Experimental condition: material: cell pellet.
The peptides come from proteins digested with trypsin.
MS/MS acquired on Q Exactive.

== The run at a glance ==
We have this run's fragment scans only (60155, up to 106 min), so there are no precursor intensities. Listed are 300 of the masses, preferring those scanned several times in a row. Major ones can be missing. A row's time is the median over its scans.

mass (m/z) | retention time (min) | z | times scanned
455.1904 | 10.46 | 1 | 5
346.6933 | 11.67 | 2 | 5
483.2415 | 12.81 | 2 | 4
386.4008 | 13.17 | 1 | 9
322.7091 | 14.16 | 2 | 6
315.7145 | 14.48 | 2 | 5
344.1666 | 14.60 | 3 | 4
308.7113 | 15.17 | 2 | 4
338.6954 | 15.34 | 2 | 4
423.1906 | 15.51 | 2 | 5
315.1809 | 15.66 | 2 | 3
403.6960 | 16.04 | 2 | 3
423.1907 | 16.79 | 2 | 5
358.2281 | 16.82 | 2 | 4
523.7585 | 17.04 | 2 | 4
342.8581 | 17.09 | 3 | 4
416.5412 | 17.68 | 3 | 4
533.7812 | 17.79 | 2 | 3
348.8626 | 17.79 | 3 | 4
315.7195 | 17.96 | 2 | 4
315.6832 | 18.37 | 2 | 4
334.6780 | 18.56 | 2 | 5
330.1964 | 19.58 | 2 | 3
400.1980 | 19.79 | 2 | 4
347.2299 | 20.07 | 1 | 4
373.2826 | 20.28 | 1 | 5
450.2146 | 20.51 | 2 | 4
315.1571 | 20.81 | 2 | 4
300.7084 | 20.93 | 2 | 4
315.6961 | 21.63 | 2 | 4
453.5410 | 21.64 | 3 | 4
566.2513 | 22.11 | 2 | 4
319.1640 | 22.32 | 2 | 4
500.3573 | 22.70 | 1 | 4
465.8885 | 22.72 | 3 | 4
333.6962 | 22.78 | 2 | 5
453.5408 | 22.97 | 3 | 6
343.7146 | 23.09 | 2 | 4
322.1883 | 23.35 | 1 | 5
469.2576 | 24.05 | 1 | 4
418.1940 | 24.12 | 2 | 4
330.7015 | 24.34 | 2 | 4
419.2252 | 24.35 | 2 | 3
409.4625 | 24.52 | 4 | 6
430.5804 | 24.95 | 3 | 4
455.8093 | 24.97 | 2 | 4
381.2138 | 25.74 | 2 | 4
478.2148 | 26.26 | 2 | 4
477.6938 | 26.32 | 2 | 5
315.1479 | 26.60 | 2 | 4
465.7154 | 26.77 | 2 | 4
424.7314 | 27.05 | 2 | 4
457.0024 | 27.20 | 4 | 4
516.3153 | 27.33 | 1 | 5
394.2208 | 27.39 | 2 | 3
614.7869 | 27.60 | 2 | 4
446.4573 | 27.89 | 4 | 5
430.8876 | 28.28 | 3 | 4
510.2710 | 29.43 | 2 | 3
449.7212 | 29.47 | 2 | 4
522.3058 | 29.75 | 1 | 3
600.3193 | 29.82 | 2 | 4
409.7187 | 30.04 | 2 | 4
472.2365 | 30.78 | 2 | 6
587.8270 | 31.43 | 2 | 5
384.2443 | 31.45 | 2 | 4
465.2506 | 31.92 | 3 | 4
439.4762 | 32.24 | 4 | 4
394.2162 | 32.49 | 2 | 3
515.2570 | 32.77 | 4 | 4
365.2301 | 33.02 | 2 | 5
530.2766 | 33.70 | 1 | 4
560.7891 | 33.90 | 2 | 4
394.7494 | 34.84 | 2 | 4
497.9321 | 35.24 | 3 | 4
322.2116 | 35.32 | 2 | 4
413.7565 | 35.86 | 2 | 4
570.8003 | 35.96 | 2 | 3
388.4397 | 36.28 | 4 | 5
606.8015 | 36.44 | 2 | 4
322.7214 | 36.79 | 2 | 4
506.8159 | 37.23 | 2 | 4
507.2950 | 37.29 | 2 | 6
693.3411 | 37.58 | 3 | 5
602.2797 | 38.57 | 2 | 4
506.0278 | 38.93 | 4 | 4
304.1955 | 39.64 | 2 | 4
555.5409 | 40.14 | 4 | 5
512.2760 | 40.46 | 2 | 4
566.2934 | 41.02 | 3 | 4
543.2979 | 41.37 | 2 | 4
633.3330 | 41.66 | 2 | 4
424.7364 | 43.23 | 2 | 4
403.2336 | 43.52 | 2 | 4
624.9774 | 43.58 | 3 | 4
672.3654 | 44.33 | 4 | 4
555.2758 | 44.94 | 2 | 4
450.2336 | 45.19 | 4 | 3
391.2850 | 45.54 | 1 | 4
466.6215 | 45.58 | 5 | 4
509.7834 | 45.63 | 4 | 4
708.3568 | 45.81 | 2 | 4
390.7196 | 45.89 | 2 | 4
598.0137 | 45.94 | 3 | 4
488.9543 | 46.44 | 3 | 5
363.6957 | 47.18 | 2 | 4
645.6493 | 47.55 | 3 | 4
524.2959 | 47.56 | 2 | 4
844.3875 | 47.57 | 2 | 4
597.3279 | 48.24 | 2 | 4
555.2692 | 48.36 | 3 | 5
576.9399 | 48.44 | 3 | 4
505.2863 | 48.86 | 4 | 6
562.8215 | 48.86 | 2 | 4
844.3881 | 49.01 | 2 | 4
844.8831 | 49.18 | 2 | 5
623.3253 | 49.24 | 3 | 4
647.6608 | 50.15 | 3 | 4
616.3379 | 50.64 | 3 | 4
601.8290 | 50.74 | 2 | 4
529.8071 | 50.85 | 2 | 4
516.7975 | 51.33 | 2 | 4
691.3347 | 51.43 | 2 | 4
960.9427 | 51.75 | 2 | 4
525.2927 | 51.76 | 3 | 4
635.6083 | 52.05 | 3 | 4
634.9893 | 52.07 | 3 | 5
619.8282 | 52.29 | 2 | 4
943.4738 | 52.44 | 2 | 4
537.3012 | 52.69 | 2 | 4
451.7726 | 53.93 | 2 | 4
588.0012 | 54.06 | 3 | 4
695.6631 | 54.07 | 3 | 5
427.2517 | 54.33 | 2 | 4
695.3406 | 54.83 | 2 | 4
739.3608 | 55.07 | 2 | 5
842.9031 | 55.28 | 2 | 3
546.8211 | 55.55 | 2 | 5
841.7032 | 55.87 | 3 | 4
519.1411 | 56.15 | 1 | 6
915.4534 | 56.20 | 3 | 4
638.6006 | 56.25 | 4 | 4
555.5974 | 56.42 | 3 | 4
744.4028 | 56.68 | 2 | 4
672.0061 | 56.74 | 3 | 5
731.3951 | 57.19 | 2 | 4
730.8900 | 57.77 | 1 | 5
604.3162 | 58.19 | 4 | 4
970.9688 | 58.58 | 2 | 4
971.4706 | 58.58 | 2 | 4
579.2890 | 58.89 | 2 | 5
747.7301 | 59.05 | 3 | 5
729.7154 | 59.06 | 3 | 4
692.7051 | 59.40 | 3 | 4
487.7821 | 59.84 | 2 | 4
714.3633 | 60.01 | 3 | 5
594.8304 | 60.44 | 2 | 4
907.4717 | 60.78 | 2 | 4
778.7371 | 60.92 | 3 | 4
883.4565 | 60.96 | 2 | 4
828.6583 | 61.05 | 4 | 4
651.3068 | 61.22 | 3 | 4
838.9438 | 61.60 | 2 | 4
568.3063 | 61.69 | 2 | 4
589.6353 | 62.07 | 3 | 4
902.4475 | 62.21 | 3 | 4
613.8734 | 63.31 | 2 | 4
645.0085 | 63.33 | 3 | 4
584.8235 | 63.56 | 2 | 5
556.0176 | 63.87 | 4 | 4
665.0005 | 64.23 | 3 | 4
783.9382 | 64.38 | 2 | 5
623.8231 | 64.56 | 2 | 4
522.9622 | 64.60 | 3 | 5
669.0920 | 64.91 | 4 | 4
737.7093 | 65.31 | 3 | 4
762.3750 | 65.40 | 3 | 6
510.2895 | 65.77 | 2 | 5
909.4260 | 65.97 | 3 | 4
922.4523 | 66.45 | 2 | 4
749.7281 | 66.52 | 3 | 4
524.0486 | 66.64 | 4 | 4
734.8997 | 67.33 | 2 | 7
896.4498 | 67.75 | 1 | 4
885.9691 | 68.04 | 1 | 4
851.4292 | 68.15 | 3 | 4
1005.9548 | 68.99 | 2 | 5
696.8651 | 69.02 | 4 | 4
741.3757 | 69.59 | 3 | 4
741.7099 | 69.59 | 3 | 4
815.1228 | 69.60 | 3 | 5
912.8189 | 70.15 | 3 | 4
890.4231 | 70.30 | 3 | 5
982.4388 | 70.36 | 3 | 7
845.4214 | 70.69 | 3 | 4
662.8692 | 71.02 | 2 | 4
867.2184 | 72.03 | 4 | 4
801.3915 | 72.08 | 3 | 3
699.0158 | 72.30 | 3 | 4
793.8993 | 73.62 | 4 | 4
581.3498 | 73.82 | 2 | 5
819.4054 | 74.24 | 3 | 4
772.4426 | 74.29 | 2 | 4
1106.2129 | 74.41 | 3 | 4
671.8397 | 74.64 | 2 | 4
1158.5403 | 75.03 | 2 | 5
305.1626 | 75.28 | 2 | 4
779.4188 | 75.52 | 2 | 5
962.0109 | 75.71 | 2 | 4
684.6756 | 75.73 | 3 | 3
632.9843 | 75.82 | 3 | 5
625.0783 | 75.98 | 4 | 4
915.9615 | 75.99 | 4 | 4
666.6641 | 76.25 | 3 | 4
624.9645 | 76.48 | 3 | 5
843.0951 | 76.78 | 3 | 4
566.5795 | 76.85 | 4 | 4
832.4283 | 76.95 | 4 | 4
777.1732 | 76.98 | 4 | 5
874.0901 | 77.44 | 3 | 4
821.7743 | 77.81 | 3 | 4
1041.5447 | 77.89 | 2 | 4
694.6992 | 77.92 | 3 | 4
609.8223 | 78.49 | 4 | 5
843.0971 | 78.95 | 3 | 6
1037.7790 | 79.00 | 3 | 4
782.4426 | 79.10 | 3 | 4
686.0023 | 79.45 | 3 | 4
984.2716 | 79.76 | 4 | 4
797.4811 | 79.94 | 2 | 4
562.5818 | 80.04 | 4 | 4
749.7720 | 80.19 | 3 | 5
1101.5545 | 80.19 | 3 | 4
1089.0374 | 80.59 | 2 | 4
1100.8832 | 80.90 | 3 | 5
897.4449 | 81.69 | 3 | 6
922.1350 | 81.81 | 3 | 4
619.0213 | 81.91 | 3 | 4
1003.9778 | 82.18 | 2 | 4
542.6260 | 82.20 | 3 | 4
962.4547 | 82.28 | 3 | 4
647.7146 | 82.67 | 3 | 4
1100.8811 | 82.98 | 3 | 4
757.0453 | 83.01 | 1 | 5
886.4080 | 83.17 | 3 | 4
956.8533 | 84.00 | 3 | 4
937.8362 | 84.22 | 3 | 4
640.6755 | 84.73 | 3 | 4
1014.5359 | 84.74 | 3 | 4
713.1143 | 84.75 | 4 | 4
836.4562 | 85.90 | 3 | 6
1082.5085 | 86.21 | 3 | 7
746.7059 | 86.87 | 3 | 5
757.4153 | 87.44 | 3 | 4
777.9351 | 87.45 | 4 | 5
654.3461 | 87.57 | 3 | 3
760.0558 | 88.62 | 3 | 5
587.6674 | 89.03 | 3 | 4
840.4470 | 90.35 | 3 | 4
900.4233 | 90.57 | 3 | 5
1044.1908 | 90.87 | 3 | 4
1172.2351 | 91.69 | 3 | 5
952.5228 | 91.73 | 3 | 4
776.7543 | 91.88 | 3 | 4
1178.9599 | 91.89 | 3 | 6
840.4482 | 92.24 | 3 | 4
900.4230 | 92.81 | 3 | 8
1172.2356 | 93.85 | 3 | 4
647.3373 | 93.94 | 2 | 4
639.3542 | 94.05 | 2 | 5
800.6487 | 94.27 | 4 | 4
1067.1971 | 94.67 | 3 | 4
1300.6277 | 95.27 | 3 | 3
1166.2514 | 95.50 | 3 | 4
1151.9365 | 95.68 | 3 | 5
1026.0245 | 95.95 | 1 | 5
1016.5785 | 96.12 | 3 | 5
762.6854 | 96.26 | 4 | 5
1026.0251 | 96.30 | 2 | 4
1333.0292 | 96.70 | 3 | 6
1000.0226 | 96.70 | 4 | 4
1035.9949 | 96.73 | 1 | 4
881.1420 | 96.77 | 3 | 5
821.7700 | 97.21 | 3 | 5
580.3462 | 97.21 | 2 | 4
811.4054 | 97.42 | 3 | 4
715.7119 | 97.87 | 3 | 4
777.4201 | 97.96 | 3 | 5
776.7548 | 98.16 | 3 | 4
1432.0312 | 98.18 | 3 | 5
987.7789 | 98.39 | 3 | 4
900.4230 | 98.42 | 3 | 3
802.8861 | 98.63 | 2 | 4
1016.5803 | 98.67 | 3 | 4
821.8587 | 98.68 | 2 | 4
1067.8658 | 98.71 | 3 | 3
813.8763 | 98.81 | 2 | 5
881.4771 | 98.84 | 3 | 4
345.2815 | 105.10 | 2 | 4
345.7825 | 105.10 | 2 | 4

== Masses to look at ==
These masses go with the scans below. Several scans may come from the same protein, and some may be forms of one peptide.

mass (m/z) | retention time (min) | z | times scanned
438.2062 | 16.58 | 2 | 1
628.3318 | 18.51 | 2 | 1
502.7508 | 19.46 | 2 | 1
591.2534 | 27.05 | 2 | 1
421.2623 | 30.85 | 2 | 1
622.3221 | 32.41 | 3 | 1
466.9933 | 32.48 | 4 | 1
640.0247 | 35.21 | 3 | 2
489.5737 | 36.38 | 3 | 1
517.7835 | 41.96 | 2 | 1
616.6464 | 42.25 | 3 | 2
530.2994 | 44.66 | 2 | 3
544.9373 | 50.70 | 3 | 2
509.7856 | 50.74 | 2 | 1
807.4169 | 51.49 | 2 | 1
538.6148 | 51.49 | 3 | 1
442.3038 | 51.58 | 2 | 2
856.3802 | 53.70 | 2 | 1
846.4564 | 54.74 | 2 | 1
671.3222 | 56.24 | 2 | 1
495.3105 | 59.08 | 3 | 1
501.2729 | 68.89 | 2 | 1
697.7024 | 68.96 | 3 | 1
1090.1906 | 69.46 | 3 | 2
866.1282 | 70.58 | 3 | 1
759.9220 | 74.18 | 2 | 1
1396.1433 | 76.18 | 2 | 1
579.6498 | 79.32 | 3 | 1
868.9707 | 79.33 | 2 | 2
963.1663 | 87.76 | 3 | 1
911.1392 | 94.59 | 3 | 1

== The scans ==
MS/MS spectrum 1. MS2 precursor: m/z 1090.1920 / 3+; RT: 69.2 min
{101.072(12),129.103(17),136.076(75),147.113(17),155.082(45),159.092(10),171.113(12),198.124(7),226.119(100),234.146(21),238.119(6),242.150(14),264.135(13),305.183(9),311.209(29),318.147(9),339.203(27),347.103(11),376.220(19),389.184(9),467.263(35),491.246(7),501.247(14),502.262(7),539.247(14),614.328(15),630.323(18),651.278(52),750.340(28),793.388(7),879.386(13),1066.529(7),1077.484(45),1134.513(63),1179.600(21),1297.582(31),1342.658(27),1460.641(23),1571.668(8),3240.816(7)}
Sequence: DKWAITTSYLYPGAIQYYGPTEVC[+57.0215]DAASK
Posterior probability: 99%
Lower-ranked matches: none close
From: Pyrophosphate--fructose 6-phosphate 1-phosphotransferase (pfp, A0A0B7GS32, Treponema phagedenis)
Annotation:
immonium Q 101.072
y1-18 129.103
immonium Y 136.076
y1 147.113
int. PG 155.082
immonium W 159.092
b2-18 226.119
y2 234.146
int. IQ 242.150
y3 305.183
int. YPG 318.147
int. PGAI 339.203
int. C[+57.0215]DA 347.103
y4 376.220
int. YPGA 389.184
int. PGAIQ 467.263
y5 491.246
b4 501.247
y10(2+) 539.247
b5 614.328
int. PGAIQY 630.323
y6 651.278
y7 750.340
y8 879.386
b9 1066.529
y10 1077.484
y11 1134.513
b10 1179.600
y12 1297.582
b11 1342.658
y13 1460.641
y14-17 1571.668

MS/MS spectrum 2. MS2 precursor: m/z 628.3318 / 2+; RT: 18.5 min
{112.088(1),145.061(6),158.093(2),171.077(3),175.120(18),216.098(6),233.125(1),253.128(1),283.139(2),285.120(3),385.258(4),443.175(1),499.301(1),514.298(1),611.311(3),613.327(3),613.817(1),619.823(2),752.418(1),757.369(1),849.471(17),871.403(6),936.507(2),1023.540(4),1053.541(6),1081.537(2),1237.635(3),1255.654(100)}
Sequence: SGASSPNRNPLR
Posterior probability: 90%
Lower-ranked matches: none close
From: Pyrophosphate--fructose 6-phosphate 1-phosphotransferase (pfp, A0A0B7GS32, Treponema phagedenis)
Annotation:
immonium R-17 112.088
b2 145.061
y1-17 158.093
y1 175.120
b3 216.098
b4-18 285.120
y3 385.258
y4 499.301
parent-17(2+) 619.823
y6-17 752.418
b8 757.369
y7-17 849.471
b9 871.403
y8-17 936.507
y9-17 1023.540
a11 1053.541
b11 1081.537
parent 1255.654

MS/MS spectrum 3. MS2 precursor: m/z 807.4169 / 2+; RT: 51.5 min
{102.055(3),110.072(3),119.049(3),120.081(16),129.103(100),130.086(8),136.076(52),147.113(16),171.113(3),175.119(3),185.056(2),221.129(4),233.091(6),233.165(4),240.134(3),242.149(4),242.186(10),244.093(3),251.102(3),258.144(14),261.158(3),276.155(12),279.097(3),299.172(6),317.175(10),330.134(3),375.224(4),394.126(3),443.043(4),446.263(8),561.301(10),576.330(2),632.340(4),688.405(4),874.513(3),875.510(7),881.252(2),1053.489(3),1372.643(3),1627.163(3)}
Sequence: LKTFAEEYAWVEK
Posterior probability: 99%
Lower-ranked matches: none close
From: Pyrophosphate--fructose 6-phosphate 1-phosphotransferase (pfp, A0A0B7GS32, Treponema phagedenis)
Annotation:
immonium E 102.055
immonium F 120.081
y1-18 129.103
y1-17 130.086
immonium Y 136.076
y1 147.113
b2 242.186
y2-18 258.144
y2 276.155
y3 375.224
y4 561.301
y5 632.340
y8 1053.489
y11 1372.643

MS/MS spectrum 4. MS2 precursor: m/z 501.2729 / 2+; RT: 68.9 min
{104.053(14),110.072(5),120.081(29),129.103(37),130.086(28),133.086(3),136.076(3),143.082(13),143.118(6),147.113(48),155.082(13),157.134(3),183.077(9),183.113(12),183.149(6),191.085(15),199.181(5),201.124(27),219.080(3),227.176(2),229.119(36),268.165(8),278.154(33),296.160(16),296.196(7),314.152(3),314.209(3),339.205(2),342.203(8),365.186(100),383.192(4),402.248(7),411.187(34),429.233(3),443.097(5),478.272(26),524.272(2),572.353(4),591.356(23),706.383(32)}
Sequence: [-17.0265]-QALDLISMK
Posterior probability: 99%
Lower-ranked matches: none close
From: Pyrophosphate--fructose 6-phosphate 1-phosphotransferase (pfp, A0A0B7GS32, Treponema phagedenis)
Annotation:
immonium M 104.053
y1-18 129.103
y1-17 130.086
y1 147.113
a2 155.082
b2 183.077
int. IS-18 183.113
int. SM-28 191.085
int. LI-28 199.181
int. IS 201.124
int. SM 219.080
int. LI 227.176
int. LD 229.119
a3 268.165
y2 278.154
b3 296.160
int. LIS-18 296.196
int. LIS 314.209
int. LDL 342.203
y3 365.186
a4 383.192
b4 411.187
int. DLIS 429.233
y4 478.272
b5 524.272
y5 591.356
y6 706.383

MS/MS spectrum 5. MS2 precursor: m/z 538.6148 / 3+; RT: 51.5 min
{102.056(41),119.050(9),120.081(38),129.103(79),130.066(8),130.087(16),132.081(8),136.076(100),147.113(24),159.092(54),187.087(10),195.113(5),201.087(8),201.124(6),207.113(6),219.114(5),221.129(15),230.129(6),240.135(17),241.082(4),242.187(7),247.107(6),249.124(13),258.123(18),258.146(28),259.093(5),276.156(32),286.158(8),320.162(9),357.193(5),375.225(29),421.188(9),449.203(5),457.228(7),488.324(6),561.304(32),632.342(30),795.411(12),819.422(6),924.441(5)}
The same neutral mass as scan 3, in a different charge state and at about the same time. Shared peaks include that scan's b2, y1, y2, y3, y4 and y5.
Sequence: LKTFAEEYAWVEK
Posterior probability: 99%
Lower-ranked matches: none close
From: Pyrophosphate--fructose 6-phosphate 1-phosphotransferase (pfp, A0A0B7GS32, Treponema phagedenis)
Annotation:
immonium E 102.056
immonium F 120.081
y1-18 129.103
y1-17 130.087
immonium Y 136.076
y1 147.113
immonium W 159.092
int. AE 201.087
int. FA 219.114
int. TF-28 221.129
int. AW-28 230.129
int. EE-18 241.082
b2 242.187
int. TF 249.124
int. AW 258.123
y2-18 258.146
int. EE 259.093
y2 276.156
int. WV 286.158
int. TFA 320.162
int. AWV 357.193
y3 375.225
int. YAW 421.188
int. TFAE 449.203
y4 561.304
y5 632.342
y6 795.411
b7 819.422
y7 924.441

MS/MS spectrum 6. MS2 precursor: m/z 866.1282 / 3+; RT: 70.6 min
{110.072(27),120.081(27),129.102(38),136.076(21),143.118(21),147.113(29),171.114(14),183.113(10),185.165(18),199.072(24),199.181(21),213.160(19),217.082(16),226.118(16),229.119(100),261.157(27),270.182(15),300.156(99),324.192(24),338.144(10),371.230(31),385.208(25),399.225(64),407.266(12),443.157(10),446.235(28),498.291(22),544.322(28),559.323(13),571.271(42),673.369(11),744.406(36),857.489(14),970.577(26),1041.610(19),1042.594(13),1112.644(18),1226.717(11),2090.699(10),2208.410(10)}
Sequence: LDAVVIIGGDDSNTNAALLAEHFIK
Posterior probability: 99%
Lower-ranked matches: none close
From: Pyrophosphate--fructose 6-phosphate 1-phosphotransferase (pfp, A0A0B7GS32, Treponema phagedenis)
Annotation:
immonium H 110.072
immonium F 120.081
y1-18 129.102
int. AV-28 143.118
y1 147.113
int. AV 171.114
int. VI-28 185.165
int. VI 213.160
b2 229.119
int. AVV 270.182
b3 300.156
int. AEH 338.144
a4 371.230
int. DAVV 385.208
b4 399.225
y3 407.266
b5 498.291
y4 544.322
y5 673.369
y6 744.406
y7 857.489
y8 970.577
y9 1041.610
y10 1112.644

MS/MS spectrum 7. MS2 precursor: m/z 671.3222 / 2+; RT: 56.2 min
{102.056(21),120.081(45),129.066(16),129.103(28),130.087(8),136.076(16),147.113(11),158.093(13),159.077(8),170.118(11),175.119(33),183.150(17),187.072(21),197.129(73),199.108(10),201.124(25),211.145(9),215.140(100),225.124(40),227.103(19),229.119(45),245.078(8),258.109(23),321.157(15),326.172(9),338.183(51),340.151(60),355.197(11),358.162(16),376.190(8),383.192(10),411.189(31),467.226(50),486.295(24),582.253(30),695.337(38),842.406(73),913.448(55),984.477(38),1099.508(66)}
Sequence: EIDAAFIDEYR
Posterior probability: 99%
Lower-ranked matches: none close
From: Pyrophosphate--fructose 6-phosphate 1-phosphotransferase (pfp, A0A0B7GS32, Treponema phagedenis)
Annotation:
a1 102.056
immonium F 120.081
immonium Y 136.076
y1-17 158.093
int. DA-28 159.077
y1 175.119
int. DA 187.072
int. ID-28 201.124
a2 215.140
b2-18 225.124
int. ID 229.119
int. DE 245.078
int. DAA 258.109
y2-17 321.157
y2 338.183
b3-18 340.151
b3 358.162
int. FID 376.190
b4-18 411.189
y3 467.226
y4 582.253
y5 695.337
y6 842.406
y7 913.448
y8 984.477
y9 1099.508

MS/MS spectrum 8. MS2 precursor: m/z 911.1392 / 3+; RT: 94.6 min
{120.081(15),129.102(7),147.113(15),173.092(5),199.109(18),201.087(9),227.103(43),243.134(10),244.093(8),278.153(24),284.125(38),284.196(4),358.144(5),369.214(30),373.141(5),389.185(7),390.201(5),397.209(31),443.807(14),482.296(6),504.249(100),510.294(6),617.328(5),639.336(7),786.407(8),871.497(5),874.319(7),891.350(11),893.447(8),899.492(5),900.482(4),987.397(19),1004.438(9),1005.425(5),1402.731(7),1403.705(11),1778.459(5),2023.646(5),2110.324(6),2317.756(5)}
Sequence: AENEENFGIVLIPEGLIEFIPEMK
Posterior probability: 90%
Lower-ranked matches: none close
From: Pyrophosphate--fructose 6-phosphate 1-phosphotransferase (pfp, A0A0B7GS32, Treponema phagedenis)
Annotation:
immonium F 120.081
y1-18 129.102
y1 147.113
a2 173.092
int. PE-28 199.109
b2 201.087
int. PE 227.103
int. IE 243.134
int. EN 244.093
y2 278.153
int. PEG 284.125
int. GLI 284.196
int. PEM 358.144
y3-18 389.185
int. IEF 390.201
int. IPEG 397.209
y4 504.249
int. PEGLI 510.294
y5 617.328
int. PEGLIE 639.336
b8-17 874.319
b8 891.350
y7 893.447
b9-17 987.397
b9 1004.438
y12 1402.731

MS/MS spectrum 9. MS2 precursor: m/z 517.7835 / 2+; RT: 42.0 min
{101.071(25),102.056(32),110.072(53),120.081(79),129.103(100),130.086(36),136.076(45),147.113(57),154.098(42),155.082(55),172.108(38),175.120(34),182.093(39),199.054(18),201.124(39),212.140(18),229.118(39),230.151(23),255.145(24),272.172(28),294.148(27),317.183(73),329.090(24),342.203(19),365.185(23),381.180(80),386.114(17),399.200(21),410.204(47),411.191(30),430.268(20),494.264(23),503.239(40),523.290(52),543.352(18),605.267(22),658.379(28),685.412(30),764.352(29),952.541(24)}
Sequence: QALDLISM[+15.9949]K
Posterior probability: 99%
Lower-ranked matches: none close
From: Pyrophosphate--fructose 6-phosphate 1-phosphotransferase (pfp, A0A0B7GS32, Treponema phagedenis)
Annotation:
a1 101.071
y1-18 129.103
y1-17 130.086
y1 147.113
a2 172.108
b2-18 182.093
y2-64 230.151
y2 294.148
y3-64 317.183
int. LDL 342.203
y3 381.180
b4-18 410.204
b4-17 411.191
y4-64 430.268
y4 494.264
b5-18 523.290
y5-64 543.352
y6-64 658.379

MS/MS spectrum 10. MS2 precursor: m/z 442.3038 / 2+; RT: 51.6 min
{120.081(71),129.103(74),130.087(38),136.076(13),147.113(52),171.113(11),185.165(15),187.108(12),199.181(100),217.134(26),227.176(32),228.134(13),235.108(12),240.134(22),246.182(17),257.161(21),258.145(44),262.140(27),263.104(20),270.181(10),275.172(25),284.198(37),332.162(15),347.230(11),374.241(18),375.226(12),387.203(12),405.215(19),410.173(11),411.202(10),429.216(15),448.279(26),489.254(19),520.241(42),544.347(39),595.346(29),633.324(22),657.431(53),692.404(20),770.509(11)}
Sequence: LLLGLVQK
Posterior probability: 99%
Lower-ranked matches: none close
From: Pyrophosphate--fructose 6-phosphate 1-phosphotransferase (pfp, A0A0B7GS32, Treponema phagedenis)
Annotation:
y1-18 129.103
y1-17 130.087
y1 147.113
a2 199.181
b2 227.176
y2-18 257.161
y2-17 258.145
int. GLV 270.181
y2 275.172
int. LLG 284.198
y3 374.241
y5 544.347
y6 657.431
y7 770.509
Probably mixed in: KEFDLPFTTVK (3+), giving y2 246.182, y3 347.230, b3 405.215, y4 448.279, b4 520.241, y5 595.346, b5 633.324, y6 692.404

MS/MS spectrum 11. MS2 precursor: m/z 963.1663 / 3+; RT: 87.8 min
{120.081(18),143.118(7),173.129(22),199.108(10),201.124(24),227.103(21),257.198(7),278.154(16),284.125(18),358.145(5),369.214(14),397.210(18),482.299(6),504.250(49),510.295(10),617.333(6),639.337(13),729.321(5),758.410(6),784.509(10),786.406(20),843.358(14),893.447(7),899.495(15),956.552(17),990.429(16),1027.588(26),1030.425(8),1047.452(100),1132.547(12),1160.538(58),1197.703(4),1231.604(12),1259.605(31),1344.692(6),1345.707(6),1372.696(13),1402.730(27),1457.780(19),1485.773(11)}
Compared with scan 8, the neutral mass is about 156.08 Da heavier. Shared peaks include scan 8's y2, y4, y5, y7 and y12. Moved by the same mass: that scan's b8 to 1047.452 (b9 here), b9 to 1160.538 (b10 here).
Sequence: RAENEENFGIVLIPEGLIEFIPEMK
Posterior probability: 90%
Lower-ranked matches: none close
From: Pyrophosphate--fructose 6-phosphate 1-phosphotransferase (pfp, A0A0B7GS32, Treponema phagedenis)
Annotation:
immonium F 120.081
int. PE-28 199.108
int. PE 227.103
y2 278.154
int. PEG 284.125
int. PEM 358.145
int. IPEG 397.210
y4 504.250
int. PEGLI 510.295
y5 617.333
int. PEGLIE 639.337
b6 729.321
y13(2+) 758.410
b7 843.358
y7 893.447
b8 990.429
b9-17 1030.425
b9 1047.452
a10 1132.547
b10 1160.538
a11 1231.604
b11 1259.605
a12 1344.692
a12 M+1 1345.707
b12 1372.696
y12 1402.730
a13 1457.780
b13 1485.773

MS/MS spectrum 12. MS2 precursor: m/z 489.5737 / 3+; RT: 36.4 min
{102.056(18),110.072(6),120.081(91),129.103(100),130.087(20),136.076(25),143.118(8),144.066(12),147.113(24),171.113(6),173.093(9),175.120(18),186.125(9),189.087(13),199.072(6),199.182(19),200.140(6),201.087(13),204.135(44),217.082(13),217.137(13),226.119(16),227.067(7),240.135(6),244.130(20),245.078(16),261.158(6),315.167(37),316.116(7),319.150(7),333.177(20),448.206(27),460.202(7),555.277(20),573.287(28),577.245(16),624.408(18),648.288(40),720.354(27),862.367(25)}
Sequence: DTDKIFVAEDEGK
Posterior probability: 99%
Lower-ranked matches: none close
From: Acetyltransferase, GNAT family (TPHV1_250004, A0A0B7GYF5, Treponema phagedenis)
Annotation:
immonium E 102.056
immonium F 120.081
y1-18 129.103
y1-17 130.087
int. VA-28 143.118
y1 147.113
int. VA 171.113
int. AE-28 173.093
y2-18 186.125
a2 189.087
b2-18 199.072
int. AE 201.087
y2 204.135
b2 217.082
int. ED-18 227.067
int. DK 244.130
int. ED 245.078
int. IF 261.158
y3-18 315.167
int. AED 316.116
y3 333.177
y4 448.206
b4 460.202
b5-18 555.277
b5 573.287
y5 577.245
y6 648.288
b6 720.354

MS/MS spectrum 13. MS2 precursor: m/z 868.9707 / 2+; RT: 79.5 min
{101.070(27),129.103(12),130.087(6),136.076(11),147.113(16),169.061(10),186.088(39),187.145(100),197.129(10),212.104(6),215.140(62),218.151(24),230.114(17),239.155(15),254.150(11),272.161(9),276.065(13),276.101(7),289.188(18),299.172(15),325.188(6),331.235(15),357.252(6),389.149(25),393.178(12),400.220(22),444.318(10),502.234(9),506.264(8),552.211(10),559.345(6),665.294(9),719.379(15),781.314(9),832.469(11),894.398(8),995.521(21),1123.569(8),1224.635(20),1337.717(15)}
Sequence: TLGQITQYLC[+57.0215]DIIAK
Posterior probability: 99%
Lower-ranked matches: none close
From: Pyrophosphate--fructose 6-phosphate 1-phosphotransferase (pfp, A0A0B7GS32, Treponema phagedenis)
Annotation:
immonium Q 101.070
y1-18 129.103
y1-17 130.087
immonium Y 136.076
y1 147.113
int. GQ 186.088
a2 187.145
b2-18 197.129
int. TQ-18 212.104
b2 215.140
y2 218.151
int. TQ 230.114
b3-18 254.150
b3 272.161
int. C[+57.0215]D 276.065
int. LGQ 299.172
y3 331.235
int. LC[+57.0215]D 389.149
int. TQY 393.178
b4 400.220
y4 444.318
int. LC[+57.0215]DI 502.234
int. ITQY 506.264
int. YLC[+57.0215]D 552.211
y5 559.345
y6 719.379
y7 832.469
y8 995.521
y10 1224.635
y11 1337.717

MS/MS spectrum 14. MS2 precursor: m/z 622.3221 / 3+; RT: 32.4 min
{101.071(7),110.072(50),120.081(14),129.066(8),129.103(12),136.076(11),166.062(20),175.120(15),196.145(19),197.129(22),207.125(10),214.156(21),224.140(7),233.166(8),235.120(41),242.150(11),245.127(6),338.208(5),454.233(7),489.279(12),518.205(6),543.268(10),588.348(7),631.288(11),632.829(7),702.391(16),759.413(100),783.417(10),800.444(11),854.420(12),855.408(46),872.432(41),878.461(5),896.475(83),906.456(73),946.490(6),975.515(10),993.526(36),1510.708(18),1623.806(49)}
Sequence: QLLMDRDPHGNVQVSR
Posterior probability: 99%
Lower-ranked matches: none close
From: Pyrophosphate--fructose 6-phosphate 1-phosphotransferase (pfp, A0A0B7GS32, Treponema phagedenis)
Annotation:
a1 101.071
immonium H 110.072
y1 175.120
int. PH-28 207.125
a2 214.156
b2-18 224.140
int. PH 235.120
b2 242.150
y2-17 245.127
b3-17 338.208
y4 489.279
int. MDRD 518.205
y5 588.348
y11(2+) 632.829
y6 702.391
y7 759.413
b7-18 854.420
b7-17 855.408
b7 872.432
y8-18 878.461
y8 896.475
y9-18 975.515
y9 993.526
y13 1510.708
y14 1623.806

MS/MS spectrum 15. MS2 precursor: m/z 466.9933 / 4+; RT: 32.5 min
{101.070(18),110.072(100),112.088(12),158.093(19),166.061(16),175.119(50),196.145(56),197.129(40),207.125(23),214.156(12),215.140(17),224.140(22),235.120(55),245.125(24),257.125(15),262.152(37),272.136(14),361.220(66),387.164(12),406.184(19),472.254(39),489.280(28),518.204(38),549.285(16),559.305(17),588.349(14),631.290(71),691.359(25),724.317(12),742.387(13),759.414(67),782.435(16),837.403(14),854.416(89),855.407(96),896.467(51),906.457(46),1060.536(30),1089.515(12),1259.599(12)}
The same neutral mass as scan 14, in a different charge state and at about the same time. Recurring here: that scan's y1, y4, y5, y7 and y8.
Sequence: QLLMDRDPHGNVQVSR
Posterior probability: 90%
Lower-ranked matches: none close
From: Pyrophosphate--fructose 6-phosphate 1-phosphotransferase (pfp, A0A0B7GS32, Treponema phagedenis)
Annotation:
a1 101.070
immonium H 110.072
immonium R-17 112.088
y1-17 158.093
y1 175.119
int. PH-28 207.125
a2 214.156
b2-18 224.140
int. PH 235.120
y2-17 245.125
y2 262.152
int. DR 272.136
y3 361.220
int. DRD 387.164
int. PHGN 406.184
y4-17 472.254
y4 489.280
int. MDRD 518.204
y5 588.349
y7-17 742.387
y7 759.414
b15-17(2+) 837.403
b7-18 854.416
b7-17 855.407
y8 896.467
b9-17 1089.515
b11-18 1259.599

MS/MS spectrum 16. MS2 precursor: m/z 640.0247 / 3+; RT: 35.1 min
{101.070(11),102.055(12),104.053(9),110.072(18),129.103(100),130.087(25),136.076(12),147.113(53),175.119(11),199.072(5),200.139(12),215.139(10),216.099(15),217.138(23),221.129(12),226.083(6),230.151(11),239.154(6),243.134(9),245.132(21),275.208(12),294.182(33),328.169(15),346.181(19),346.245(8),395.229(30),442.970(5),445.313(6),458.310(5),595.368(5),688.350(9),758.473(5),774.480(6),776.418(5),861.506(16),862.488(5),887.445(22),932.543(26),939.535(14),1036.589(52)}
Sequence: TKIETDAQVASSLEVAKK
Posterior probability: 99%
Lower-ranked matches: none close
From: Pyrophosphate--fructose 6-phosphate 1-phosphotransferase (pfp, A0A0B7GS32, Treponema phagedenis)
Annotation:
immonium Q 101.070
immonium E 102.055
y1-18 129.103
y1-17 130.087
y1 147.113
b2 230.151
y2 275.208
y3 346.245
y4 445.313
b6 688.350
y7 774.480
y8 861.506
b8 887.445
y9 932.543

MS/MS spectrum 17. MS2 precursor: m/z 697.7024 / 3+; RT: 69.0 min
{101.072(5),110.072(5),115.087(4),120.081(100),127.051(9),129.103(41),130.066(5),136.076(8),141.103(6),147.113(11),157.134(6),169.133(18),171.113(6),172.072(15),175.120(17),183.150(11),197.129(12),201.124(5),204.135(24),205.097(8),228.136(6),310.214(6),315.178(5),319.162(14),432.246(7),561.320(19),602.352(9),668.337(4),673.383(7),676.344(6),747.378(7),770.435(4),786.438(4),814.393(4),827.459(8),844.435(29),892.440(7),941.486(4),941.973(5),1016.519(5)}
Sequence: GNADSKLFGFLNGPAGLIDGK
Posterior probability: 99%
Lower-ranked matches: none close
From: Pyrophosphate--fructose 6-phosphate 1-phosphotransferase (pfp, A0A0B7GS32, Treponema phagedenis)
Annotation:
immonium F 120.081
y1-18 129.103
y1 147.113
int. GL 171.113
b2 172.072
y2 204.135
int. FG 205.097
int. LN 228.136
y3 319.162
y4 432.246
y6 602.352
b7-18 668.337
y7 673.383
y8 770.435
y9 827.459

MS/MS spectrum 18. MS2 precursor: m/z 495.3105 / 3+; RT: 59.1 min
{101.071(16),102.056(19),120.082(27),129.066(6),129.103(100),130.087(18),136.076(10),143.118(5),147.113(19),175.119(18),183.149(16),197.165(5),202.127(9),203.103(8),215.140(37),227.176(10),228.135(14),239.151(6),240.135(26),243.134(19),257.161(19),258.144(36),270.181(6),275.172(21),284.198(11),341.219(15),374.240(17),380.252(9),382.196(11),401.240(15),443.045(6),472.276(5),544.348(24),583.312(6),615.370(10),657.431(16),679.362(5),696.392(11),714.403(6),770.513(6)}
Compared with scan 10, the neutral mass is about 600.32 Da heavier. The peaks in common include scan 10's y1, y2, y3, y5, y6 and y7.
Sequence: IETEKLLLGLVQK
Posterior probability: 99%
Lower-ranked matches: none close
From: Pyrophosphate--fructose 6-phosphate 1-phosphotransferase (pfp, A0A0B7GS32, Treponema phagedenis)
Annotation:
immonium Q 101.071
immonium E 102.056
y1-18 129.103
y1-17 130.087
y1 147.113
a2 215.140
b2 243.134
y2-18 257.161
y2-17 258.144
int. GLV 270.181
y2 275.172
int. LLG 284.198
int. LVQ 341.219
y3 374.240
int. TEKL 472.276
y5 544.348
b5-18 583.312
y6 657.431
b6-18 696.392
b6 714.403
y7 770.513

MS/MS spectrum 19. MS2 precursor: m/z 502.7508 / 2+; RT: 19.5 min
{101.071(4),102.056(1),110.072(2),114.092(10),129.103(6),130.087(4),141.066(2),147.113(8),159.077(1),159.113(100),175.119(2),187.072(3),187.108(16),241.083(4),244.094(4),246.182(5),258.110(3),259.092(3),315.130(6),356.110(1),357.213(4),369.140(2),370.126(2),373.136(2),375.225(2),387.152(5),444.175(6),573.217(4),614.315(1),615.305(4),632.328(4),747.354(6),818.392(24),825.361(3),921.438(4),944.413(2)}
Sequence: SVADQEEVK
Posterior probability: 99%
Lower-ranked matches: none close
From: Pyrophosphate--fructose 6-phosphate 1-phosphotransferase (pfp, A0A0B7GS32, Treponema phagedenis)
Annotation:
immonium Q 101.071
immonium E 102.056
y1-18 129.103
y1-17 130.087
y1 147.113
int. AD-28 159.077
a2 159.113
int. AD 187.072
b2 187.108
int. EE-18 241.083
int. DQ 244.094
y2 246.182
int. QE 258.110
int. EE 259.092
int. ADQ 315.130
y3-18 357.213
int. QEE-18 369.140
int. DQE 373.136
y3 375.225
int. QEE 387.152
int. ADQE 444.175
y5-18 614.315
y5-17 615.305
y5 632.328
y6 747.354
y7 818.392

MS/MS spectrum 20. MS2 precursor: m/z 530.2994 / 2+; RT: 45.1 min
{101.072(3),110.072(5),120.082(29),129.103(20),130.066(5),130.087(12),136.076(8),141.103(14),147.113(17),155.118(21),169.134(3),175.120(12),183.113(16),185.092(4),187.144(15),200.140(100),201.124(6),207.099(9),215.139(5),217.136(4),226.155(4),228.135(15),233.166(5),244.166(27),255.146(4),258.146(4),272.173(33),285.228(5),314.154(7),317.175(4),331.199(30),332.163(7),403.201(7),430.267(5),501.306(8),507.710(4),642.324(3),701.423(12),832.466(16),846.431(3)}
Sequence: NIMSIAVSPK
Posterior probability: 99%
Lower-ranked matches: none close
From: Acetyltransferase, GNAT family (TPHV1_250004, A0A0B7GYF5, Treponema phagedenis)
Annotation:
y1-18 129.103
y1-17 130.087
y1 147.113
int. SI-18 183.113
int. SP 185.092
a2 200.140
int. SI 201.124
y2-18 226.155
b2 228.135
y2 244.166
int. AVS 258.146
int. IMS-18 314.154
y3 331.199
int. IMS 332.163
int. MSIA 403.201
y4 430.267
y5 501.306
y7 701.423
y8 832.466

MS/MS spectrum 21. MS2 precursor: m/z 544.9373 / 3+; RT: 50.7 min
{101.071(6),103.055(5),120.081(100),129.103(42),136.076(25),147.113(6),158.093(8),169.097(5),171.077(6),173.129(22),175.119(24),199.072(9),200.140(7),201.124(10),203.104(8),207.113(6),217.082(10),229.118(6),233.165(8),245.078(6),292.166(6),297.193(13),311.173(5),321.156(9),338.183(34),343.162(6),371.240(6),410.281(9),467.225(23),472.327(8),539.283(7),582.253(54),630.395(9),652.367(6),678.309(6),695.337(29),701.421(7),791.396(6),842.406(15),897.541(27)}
Compared with scan 7, the neutral mass is about 291.16 Da heavier. The peaks in common include scan 7's y1, y2, y3, y4, y5 and y6.
Sequence: YKEIDAAFIDEYR
Posterior probability: 98%
Lower-ranked matches: none close
From: Pyrophosphate--fructose 6-phosphate 1-phosphotransferase (pfp, A0A0B7GS32, Treponema phagedenis)
Annotation:
immonium F 120.081
immonium Y 136.076
y1-17 158.093
y1 175.119
int. ID-28 201.124
int. DE-28 217.082
int. ID 229.118
int. DE 245.078
b2 292.166
y2-17 321.156
y2 338.183
y3 467.225
y4 582.253
y5-17 678.309
y5 695.337
b7 791.396
y6 842.406

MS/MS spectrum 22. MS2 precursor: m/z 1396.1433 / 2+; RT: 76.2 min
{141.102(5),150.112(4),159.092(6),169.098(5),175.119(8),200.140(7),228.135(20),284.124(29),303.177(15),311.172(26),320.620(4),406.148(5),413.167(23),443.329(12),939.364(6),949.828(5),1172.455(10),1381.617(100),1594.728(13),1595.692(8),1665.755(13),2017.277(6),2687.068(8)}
Sequence: NLTAPADEWQAGGVPLTMMMNMEQR
Posterior probability: 90%
Lower-ranked matches: none close
From: Pyrophosphate--fructose 6-phosphate 1-phosphotransferase (pfp, A0A0B7GS32, Treponema phagedenis)
Annotation:
int. AP-28 141.102
immonium W 159.092
int. AP 169.098
y1 175.119
a2 200.140
b2 228.135
int. PAD 284.124
y2 303.177
b3-18 311.172
int. PADE 413.167
y11 1381.617
y14 1594.728
y15 1665.755

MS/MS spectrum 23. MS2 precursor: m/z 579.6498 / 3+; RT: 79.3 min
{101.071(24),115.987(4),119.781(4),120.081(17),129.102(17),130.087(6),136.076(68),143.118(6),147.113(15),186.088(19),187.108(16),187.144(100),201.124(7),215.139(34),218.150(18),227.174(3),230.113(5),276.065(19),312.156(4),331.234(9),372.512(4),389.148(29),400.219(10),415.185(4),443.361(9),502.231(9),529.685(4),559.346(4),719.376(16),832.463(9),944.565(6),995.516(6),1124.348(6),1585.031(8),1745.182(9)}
The same neutral mass as scan 13, at another charge and at about the same time. Shared peaks include scan 13's b4, y1, y2, y3, y5, y6, y7 and y8.
Sequence: TLGQITQYLC[+57.0215]DIIAK
Posterior probability: 99%
Lower-ranked matches: none close
From: Pyrophosphate--fructose 6-phosphate 1-phosphotransferase (pfp, A0A0B7GS32, Treponema phagedenis)
Annotation:
immonium Q 101.071
y1-18 129.102
y1-17 130.087
immonium Y 136.076
y1 147.113
int. GQ 186.088
a2 187.144
y2-17 201.124
b2 215.139
y2 218.150
int. II 227.174
int. TQ 230.113
int. C[+57.0215]D 276.065
y3 331.234
int. LC[+57.0215]D 389.148
b4 400.219
int. LC[+57.0215]DI 502.231
y5 559.346
y6 719.376
y7 832.463
y8 995.516

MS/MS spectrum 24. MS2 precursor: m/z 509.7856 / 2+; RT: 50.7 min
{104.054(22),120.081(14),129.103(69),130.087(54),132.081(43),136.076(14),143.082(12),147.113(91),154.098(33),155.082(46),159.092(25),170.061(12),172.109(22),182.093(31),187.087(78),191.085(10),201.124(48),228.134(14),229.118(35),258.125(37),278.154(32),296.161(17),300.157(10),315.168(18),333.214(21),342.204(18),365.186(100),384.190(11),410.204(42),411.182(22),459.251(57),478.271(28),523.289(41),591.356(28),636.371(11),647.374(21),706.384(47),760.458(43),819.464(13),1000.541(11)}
Relative to scan 9, the neutral mass is about 16.00 Da lighter. Shared peaks include scan 9's y1. Moved by the same mass: scan 9's y2 to 278.154, y3 to 365.186, y4 to 478.271.
Sequence: QALDLISMK
Posterior probability: 99%
Lower-ranked matches: none close
From: Pyrophosphate--fructose 6-phosphate 1-phosphotransferase (pfp, A0A0B7GS32, Treponema phagedenis)
Annotation:
immonium M 104.054
y1-18 129.103
y1-17 130.087
y1 147.113
a2 172.109
b2-18 182.093
int. IS 201.124
int. LD 229.118
y2 278.154
b3-17 296.161
int. ALD 300.157
int. LDL 342.204
y3 365.186
b4-18 410.204
y4 478.271
b5-18 523.289
y5 591.356
b6-18 636.371
y6 706.384
y7 819.464

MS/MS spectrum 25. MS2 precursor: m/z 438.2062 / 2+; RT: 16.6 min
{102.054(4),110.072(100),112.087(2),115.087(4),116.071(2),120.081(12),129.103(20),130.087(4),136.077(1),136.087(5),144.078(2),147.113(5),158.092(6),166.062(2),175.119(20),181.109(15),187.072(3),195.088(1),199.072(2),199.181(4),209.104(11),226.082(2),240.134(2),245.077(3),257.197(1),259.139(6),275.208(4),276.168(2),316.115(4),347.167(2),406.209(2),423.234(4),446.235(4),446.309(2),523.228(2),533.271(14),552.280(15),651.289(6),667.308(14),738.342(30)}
Sequence: HADEFTR
Posterior probability: 99%
Lower-ranked matches: none close
From: Pyrophosphate--fructose 6-phosphate 1-phosphotransferase (pfp, A0A0B7GS32, Treponema phagedenis)
Annotation:
immonium E 102.054
immonium H 110.072
immonium R-17 112.087
immonium F 120.081
y1-17 158.092
y1 175.119
a2 181.109
int. AD 187.072
b2 209.104
int. DE 245.077
y2-17 259.139
y2 276.168
int. ADE 316.115
y3-17 406.209
y3 423.234
y4 552.280
y5 667.308
y6 738.342

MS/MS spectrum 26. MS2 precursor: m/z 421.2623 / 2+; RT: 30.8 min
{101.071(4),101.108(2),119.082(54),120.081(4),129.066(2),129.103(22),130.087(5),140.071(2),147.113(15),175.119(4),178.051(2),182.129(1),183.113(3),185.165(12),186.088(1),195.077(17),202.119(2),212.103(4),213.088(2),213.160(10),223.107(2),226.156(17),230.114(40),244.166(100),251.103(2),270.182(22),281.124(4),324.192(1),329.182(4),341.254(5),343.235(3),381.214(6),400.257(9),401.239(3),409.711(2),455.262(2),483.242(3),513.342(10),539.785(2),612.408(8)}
Sequence: TQVIGVPK
Posterior probability: 99%
Lower-ranked matches: none close
From: Pyrophosphate--fructose 6-phosphate 1-phosphotransferase (pfp, A0A0B7GS32, Treponema phagedenis)
Annotation:
immonium Q 101.071
immonium K 101.108
y1-18 129.103
y1-17 130.087
y1 147.113
int. VI-28 185.165
a2 202.119
b2-18 212.103
b2-17 213.088
int. VI 213.160
y2-18 226.156
b2 230.114
y2 244.166
int. VIG 270.182
b3 329.182
y3 343.235
y4 400.257
y5 513.342
y6 612.408

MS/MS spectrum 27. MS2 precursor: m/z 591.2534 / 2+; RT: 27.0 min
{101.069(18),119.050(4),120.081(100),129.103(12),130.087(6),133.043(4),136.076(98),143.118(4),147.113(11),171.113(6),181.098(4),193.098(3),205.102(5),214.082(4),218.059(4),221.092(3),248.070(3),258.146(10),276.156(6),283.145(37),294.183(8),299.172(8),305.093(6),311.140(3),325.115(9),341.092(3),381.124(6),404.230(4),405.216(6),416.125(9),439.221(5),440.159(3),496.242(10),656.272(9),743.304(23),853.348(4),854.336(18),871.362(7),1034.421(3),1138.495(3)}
Sequence: FYQSC[+57.0215]GYEK
Posterior probability: 99%
Lower-ranked matches: none close
From: Acetyltransferase, GNAT family (TPHV1_250004, A0A0B7GYF5, Treponema phagedenis)
Annotation:
immonium F 120.081
y1-18 129.103
y1-17 130.087
immonium C(cam) 133.043
immonium Y 136.076
y1 147.113
int. GY-28 193.098
int. C[+57.0215]G 218.059
int. GY 221.092
int. SC[+57.0215] 248.070
y2-18 258.146
y2 276.156
a2 283.145
int. SC[+57.0215]G 305.093
b2 311.140
int. C[+57.0215]GY 381.124
y3 439.221
y4 496.242
y5 656.272
y6 743.304
y7-18 853.348
y7-17 854.336
y7 871.362
y8 1034.421

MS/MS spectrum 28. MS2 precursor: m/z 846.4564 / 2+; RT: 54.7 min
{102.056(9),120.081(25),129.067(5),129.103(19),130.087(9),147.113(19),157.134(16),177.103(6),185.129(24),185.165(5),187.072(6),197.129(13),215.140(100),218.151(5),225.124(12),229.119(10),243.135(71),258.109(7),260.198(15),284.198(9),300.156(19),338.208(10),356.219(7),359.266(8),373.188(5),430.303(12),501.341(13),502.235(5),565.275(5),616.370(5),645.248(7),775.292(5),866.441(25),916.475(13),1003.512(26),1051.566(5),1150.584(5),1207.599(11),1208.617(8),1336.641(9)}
Sequence: ALVELDGKPFQEFAK
Posterior probability: 90%
Lower-ranked matches: none close
From: Pyrophosphate--fructose 6-phosphate 1-phosphotransferase (pfp, A0A0B7GS32, Treponema phagedenis)
Annotation:
immonium E 102.056
immonium F 120.081
y1-18 129.103
y1-17 130.087
y1 147.113
a2 157.134
b2 185.129
y2 218.151
b3 284.198
int. PFQ 373.188
int. PFQE 502.235
y7 866.441
y9 1051.566
Probably mixed in: EILEGFSGNEDAAVIK (2+), giving b2 243.135, y2 260.198, b3 356.219, y3 359.266, y4 430.303, y5 501.341, y6 616.370, y9 916.475, y10 1003.512, y11 1150.584, y12 1207.599, y13 1336.641

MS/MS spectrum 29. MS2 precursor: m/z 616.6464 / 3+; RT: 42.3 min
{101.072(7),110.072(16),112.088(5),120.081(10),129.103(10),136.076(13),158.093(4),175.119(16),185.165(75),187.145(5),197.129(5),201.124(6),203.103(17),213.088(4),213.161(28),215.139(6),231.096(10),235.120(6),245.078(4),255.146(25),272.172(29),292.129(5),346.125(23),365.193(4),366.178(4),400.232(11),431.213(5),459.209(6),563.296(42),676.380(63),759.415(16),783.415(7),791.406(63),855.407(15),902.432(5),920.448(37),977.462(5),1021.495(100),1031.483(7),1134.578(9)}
Against scan 14, this peptide measures about 17.03 Da lighter. The peaks in common include scan 14's y1 and y7. Moved by the same mass: that scan's b7 to 855.407.
Sequence: [-17.0265]-QLLMDRDPHGNVQVSR
Posterior probability: 60%
Lower-ranked matches: another sequence or form - 40%
From: Pyrophosphate--fructose 6-phosphate 1-phosphotransferase (pfp, A0A0B7GS32, Treponema phagedenis), if the peptide is right
Annotation:
immonium Q 101.072
immonium H 110.072
immonium R-17 112.088
y1-17 158.093
y1 175.119
a2 197.129
y7 759.415
b7 855.407

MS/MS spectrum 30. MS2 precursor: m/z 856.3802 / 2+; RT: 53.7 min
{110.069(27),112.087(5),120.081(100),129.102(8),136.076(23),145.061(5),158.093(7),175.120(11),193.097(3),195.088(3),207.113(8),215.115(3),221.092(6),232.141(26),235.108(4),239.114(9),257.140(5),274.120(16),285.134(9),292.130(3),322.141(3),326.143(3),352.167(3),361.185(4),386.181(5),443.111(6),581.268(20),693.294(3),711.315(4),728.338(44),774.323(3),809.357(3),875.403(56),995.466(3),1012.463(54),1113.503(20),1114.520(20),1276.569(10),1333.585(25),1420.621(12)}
Sequence: GSFSGYTHFFGYEGR
Posterior probability: 99%
Lower-ranked matches: none close
From: Pyrophosphate--fructose 6-phosphate 1-phosphotransferase (pfp, A0A0B7GS32, Treponema phagedenis)
Annotation:
immonium H 110.069
immonium R-17 112.087
immonium F 120.081
immonium Y 136.076
b2 145.061
y1-17 158.093
y1 175.120
int. GY-28 193.097
int. SF-28 207.113
y2-17 215.115
int. GY 221.092
y2 232.141
int. SF 235.108
int. TH 239.114
int. HF-28 257.140
b3-18 274.120
int. HF 285.134
b3 292.130
int. SFS 322.141
int. FFG 352.167
y3 361.185
int. THF 386.181
y5 581.268
y6-17 711.315
y6 728.338
y7 875.403
y8 1012.463
y9 1113.503
y10 1276.569
y11 1333.585
y12 1420.621

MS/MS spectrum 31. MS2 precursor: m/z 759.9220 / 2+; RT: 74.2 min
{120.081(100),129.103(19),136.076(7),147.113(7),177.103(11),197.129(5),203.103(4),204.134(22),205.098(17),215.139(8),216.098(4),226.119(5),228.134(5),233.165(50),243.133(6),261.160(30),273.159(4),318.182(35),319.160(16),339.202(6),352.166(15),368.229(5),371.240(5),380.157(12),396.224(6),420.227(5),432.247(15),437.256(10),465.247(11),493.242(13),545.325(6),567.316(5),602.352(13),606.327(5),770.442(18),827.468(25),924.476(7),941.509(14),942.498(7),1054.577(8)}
Compared with scan 17, the neutral mass is about 572.26 Da lighter. Shared peaks include that scan's y1, y2, y3, y4, y6, y8 and y9.
Sequence: LFGFLNGPAGLIDGK
Posterior probability: 99%
Lower-ranked matches: none close
From: Pyrophosphate--fructose 6-phosphate 1-phosphotransferase (pfp, A0A0B7GS32, Treponema phagedenis)
Annotation:
immonium F 120.081
y1-18 129.103
y1 147.113
int. FG-28 177.103
y2 204.134
int. FG 205.098
int. GPA 226.119
int. LN 228.134
a2 233.165
b2 261.160
b3 318.182
y3 319.160
int. PAGL 339.202
int. FGF 352.166
y4 432.247
a4 437.256
b4 465.247
y5 545.325
int. PAGLID 567.316
y6 602.352
y8 770.442
y9 827.468
y10-17 924.476
y10 941.509

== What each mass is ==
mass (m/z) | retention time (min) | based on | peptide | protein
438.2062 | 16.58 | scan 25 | HADEFTR | pfp
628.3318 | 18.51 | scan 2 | SGASSPNRNPLR | pfp
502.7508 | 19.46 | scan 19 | SVADQEEVK | pfp
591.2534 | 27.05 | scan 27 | FYQSC[+57.0215]GYEK | Acetyltransferase, GNAT family (A0A0B7GYF5)
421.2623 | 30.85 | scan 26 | TQVIGVPK | pfp
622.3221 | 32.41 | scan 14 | QLLMDRDPHGNVQVSR | pfp
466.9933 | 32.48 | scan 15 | QLLMDRDPHGNVQVSR | pfp
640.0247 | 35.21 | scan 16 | TKIETDAQVASSLEVAKK | pfp
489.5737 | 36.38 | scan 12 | DTDKIFVAEDEGK | Acetyltransferase, GNAT family (A0A0B7GYF5)
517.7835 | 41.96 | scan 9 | QALDLISM[+15.9949]K | pfp
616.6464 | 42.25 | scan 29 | [-17.0265]-QLLMDRDPHGNVQVSR (uncertain) | pfp, if the peptide is right
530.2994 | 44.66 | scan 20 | NIMSIAVSPK | Acetyltransferase, GNAT family (A0A0B7GYF5)
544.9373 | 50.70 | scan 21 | YKEIDAAFIDEYR | pfp
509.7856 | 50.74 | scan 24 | QALDLISMK | pfp
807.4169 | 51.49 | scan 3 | LKTFAEEYAWVEK | pfp
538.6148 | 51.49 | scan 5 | LKTFAEEYAWVEK | pfp
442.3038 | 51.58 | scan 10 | LLLGLVQK | pfp
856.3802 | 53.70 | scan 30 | GSFSGYTHFFGYEGR | pfp
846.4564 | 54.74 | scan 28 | ALVELDGKPFQEFAK | pfp
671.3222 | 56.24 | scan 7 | EIDAAFIDEYR | pfp
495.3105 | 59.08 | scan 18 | IETEKLLLGLVQK | pfp
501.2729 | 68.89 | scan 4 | [-17.0265]-QALDLISMK | pfp
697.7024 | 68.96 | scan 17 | GNADSKLFGFLNGPAGLIDGK | pfp
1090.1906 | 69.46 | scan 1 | DKWAITTSYLYPGAIQYYGPTEVC[+57.0215]DAASK | pfp
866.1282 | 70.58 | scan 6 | LDAVVIIGGDDSNTNAALLAEHFIK | pfp
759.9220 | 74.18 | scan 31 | LFGFLNGPAGLIDGK | pfp
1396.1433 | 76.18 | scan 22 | NLTAPADEWQAGGVPLTMMMNMEQR | pfp
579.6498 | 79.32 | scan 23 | TLGQITQYLC[+57.0215]DIIAK | pfp
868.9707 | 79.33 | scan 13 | TLGQITQYLC[+57.0215]DIIAK | pfp
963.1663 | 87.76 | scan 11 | RAENEENFGIVLIPEGLIEFIPEMK | pfp
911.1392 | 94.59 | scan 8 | AENEENFGIVLIPEGLIEFIPEMK | pfp

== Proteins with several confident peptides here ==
- Scans 1, 2, 3, 4, 5, 6, 7, 8, 9, 10, 11, 13, 14, 15, 16, 17, 18, 19, 21, 22, 23, 24, 25, 26, 28, 30 and 31: 22 peptides of Pyrophosphate--fructose 6-phosphate 1-phosphotransferase (pfp, A0A0B7GS32, Treponema phagedenis). These scans cover residues 23-31, 38-46, 62-73, 100-133, 146-163, 166-190, 195-202, 282-321, 334-353, 373-401, 414-428, 464-488, 499-513 and 516-544 of its 555 residues. Scan 29 may belong here too.
- Scans 12, 20 and 27: 3 peptides of Acetyltransferase, GNAT family (TPHV1_250004, A0A0B7GYF5, Treponema phagedenis). These scans cover residues 42-54, 74-83 and 123-131 of its 142 residues.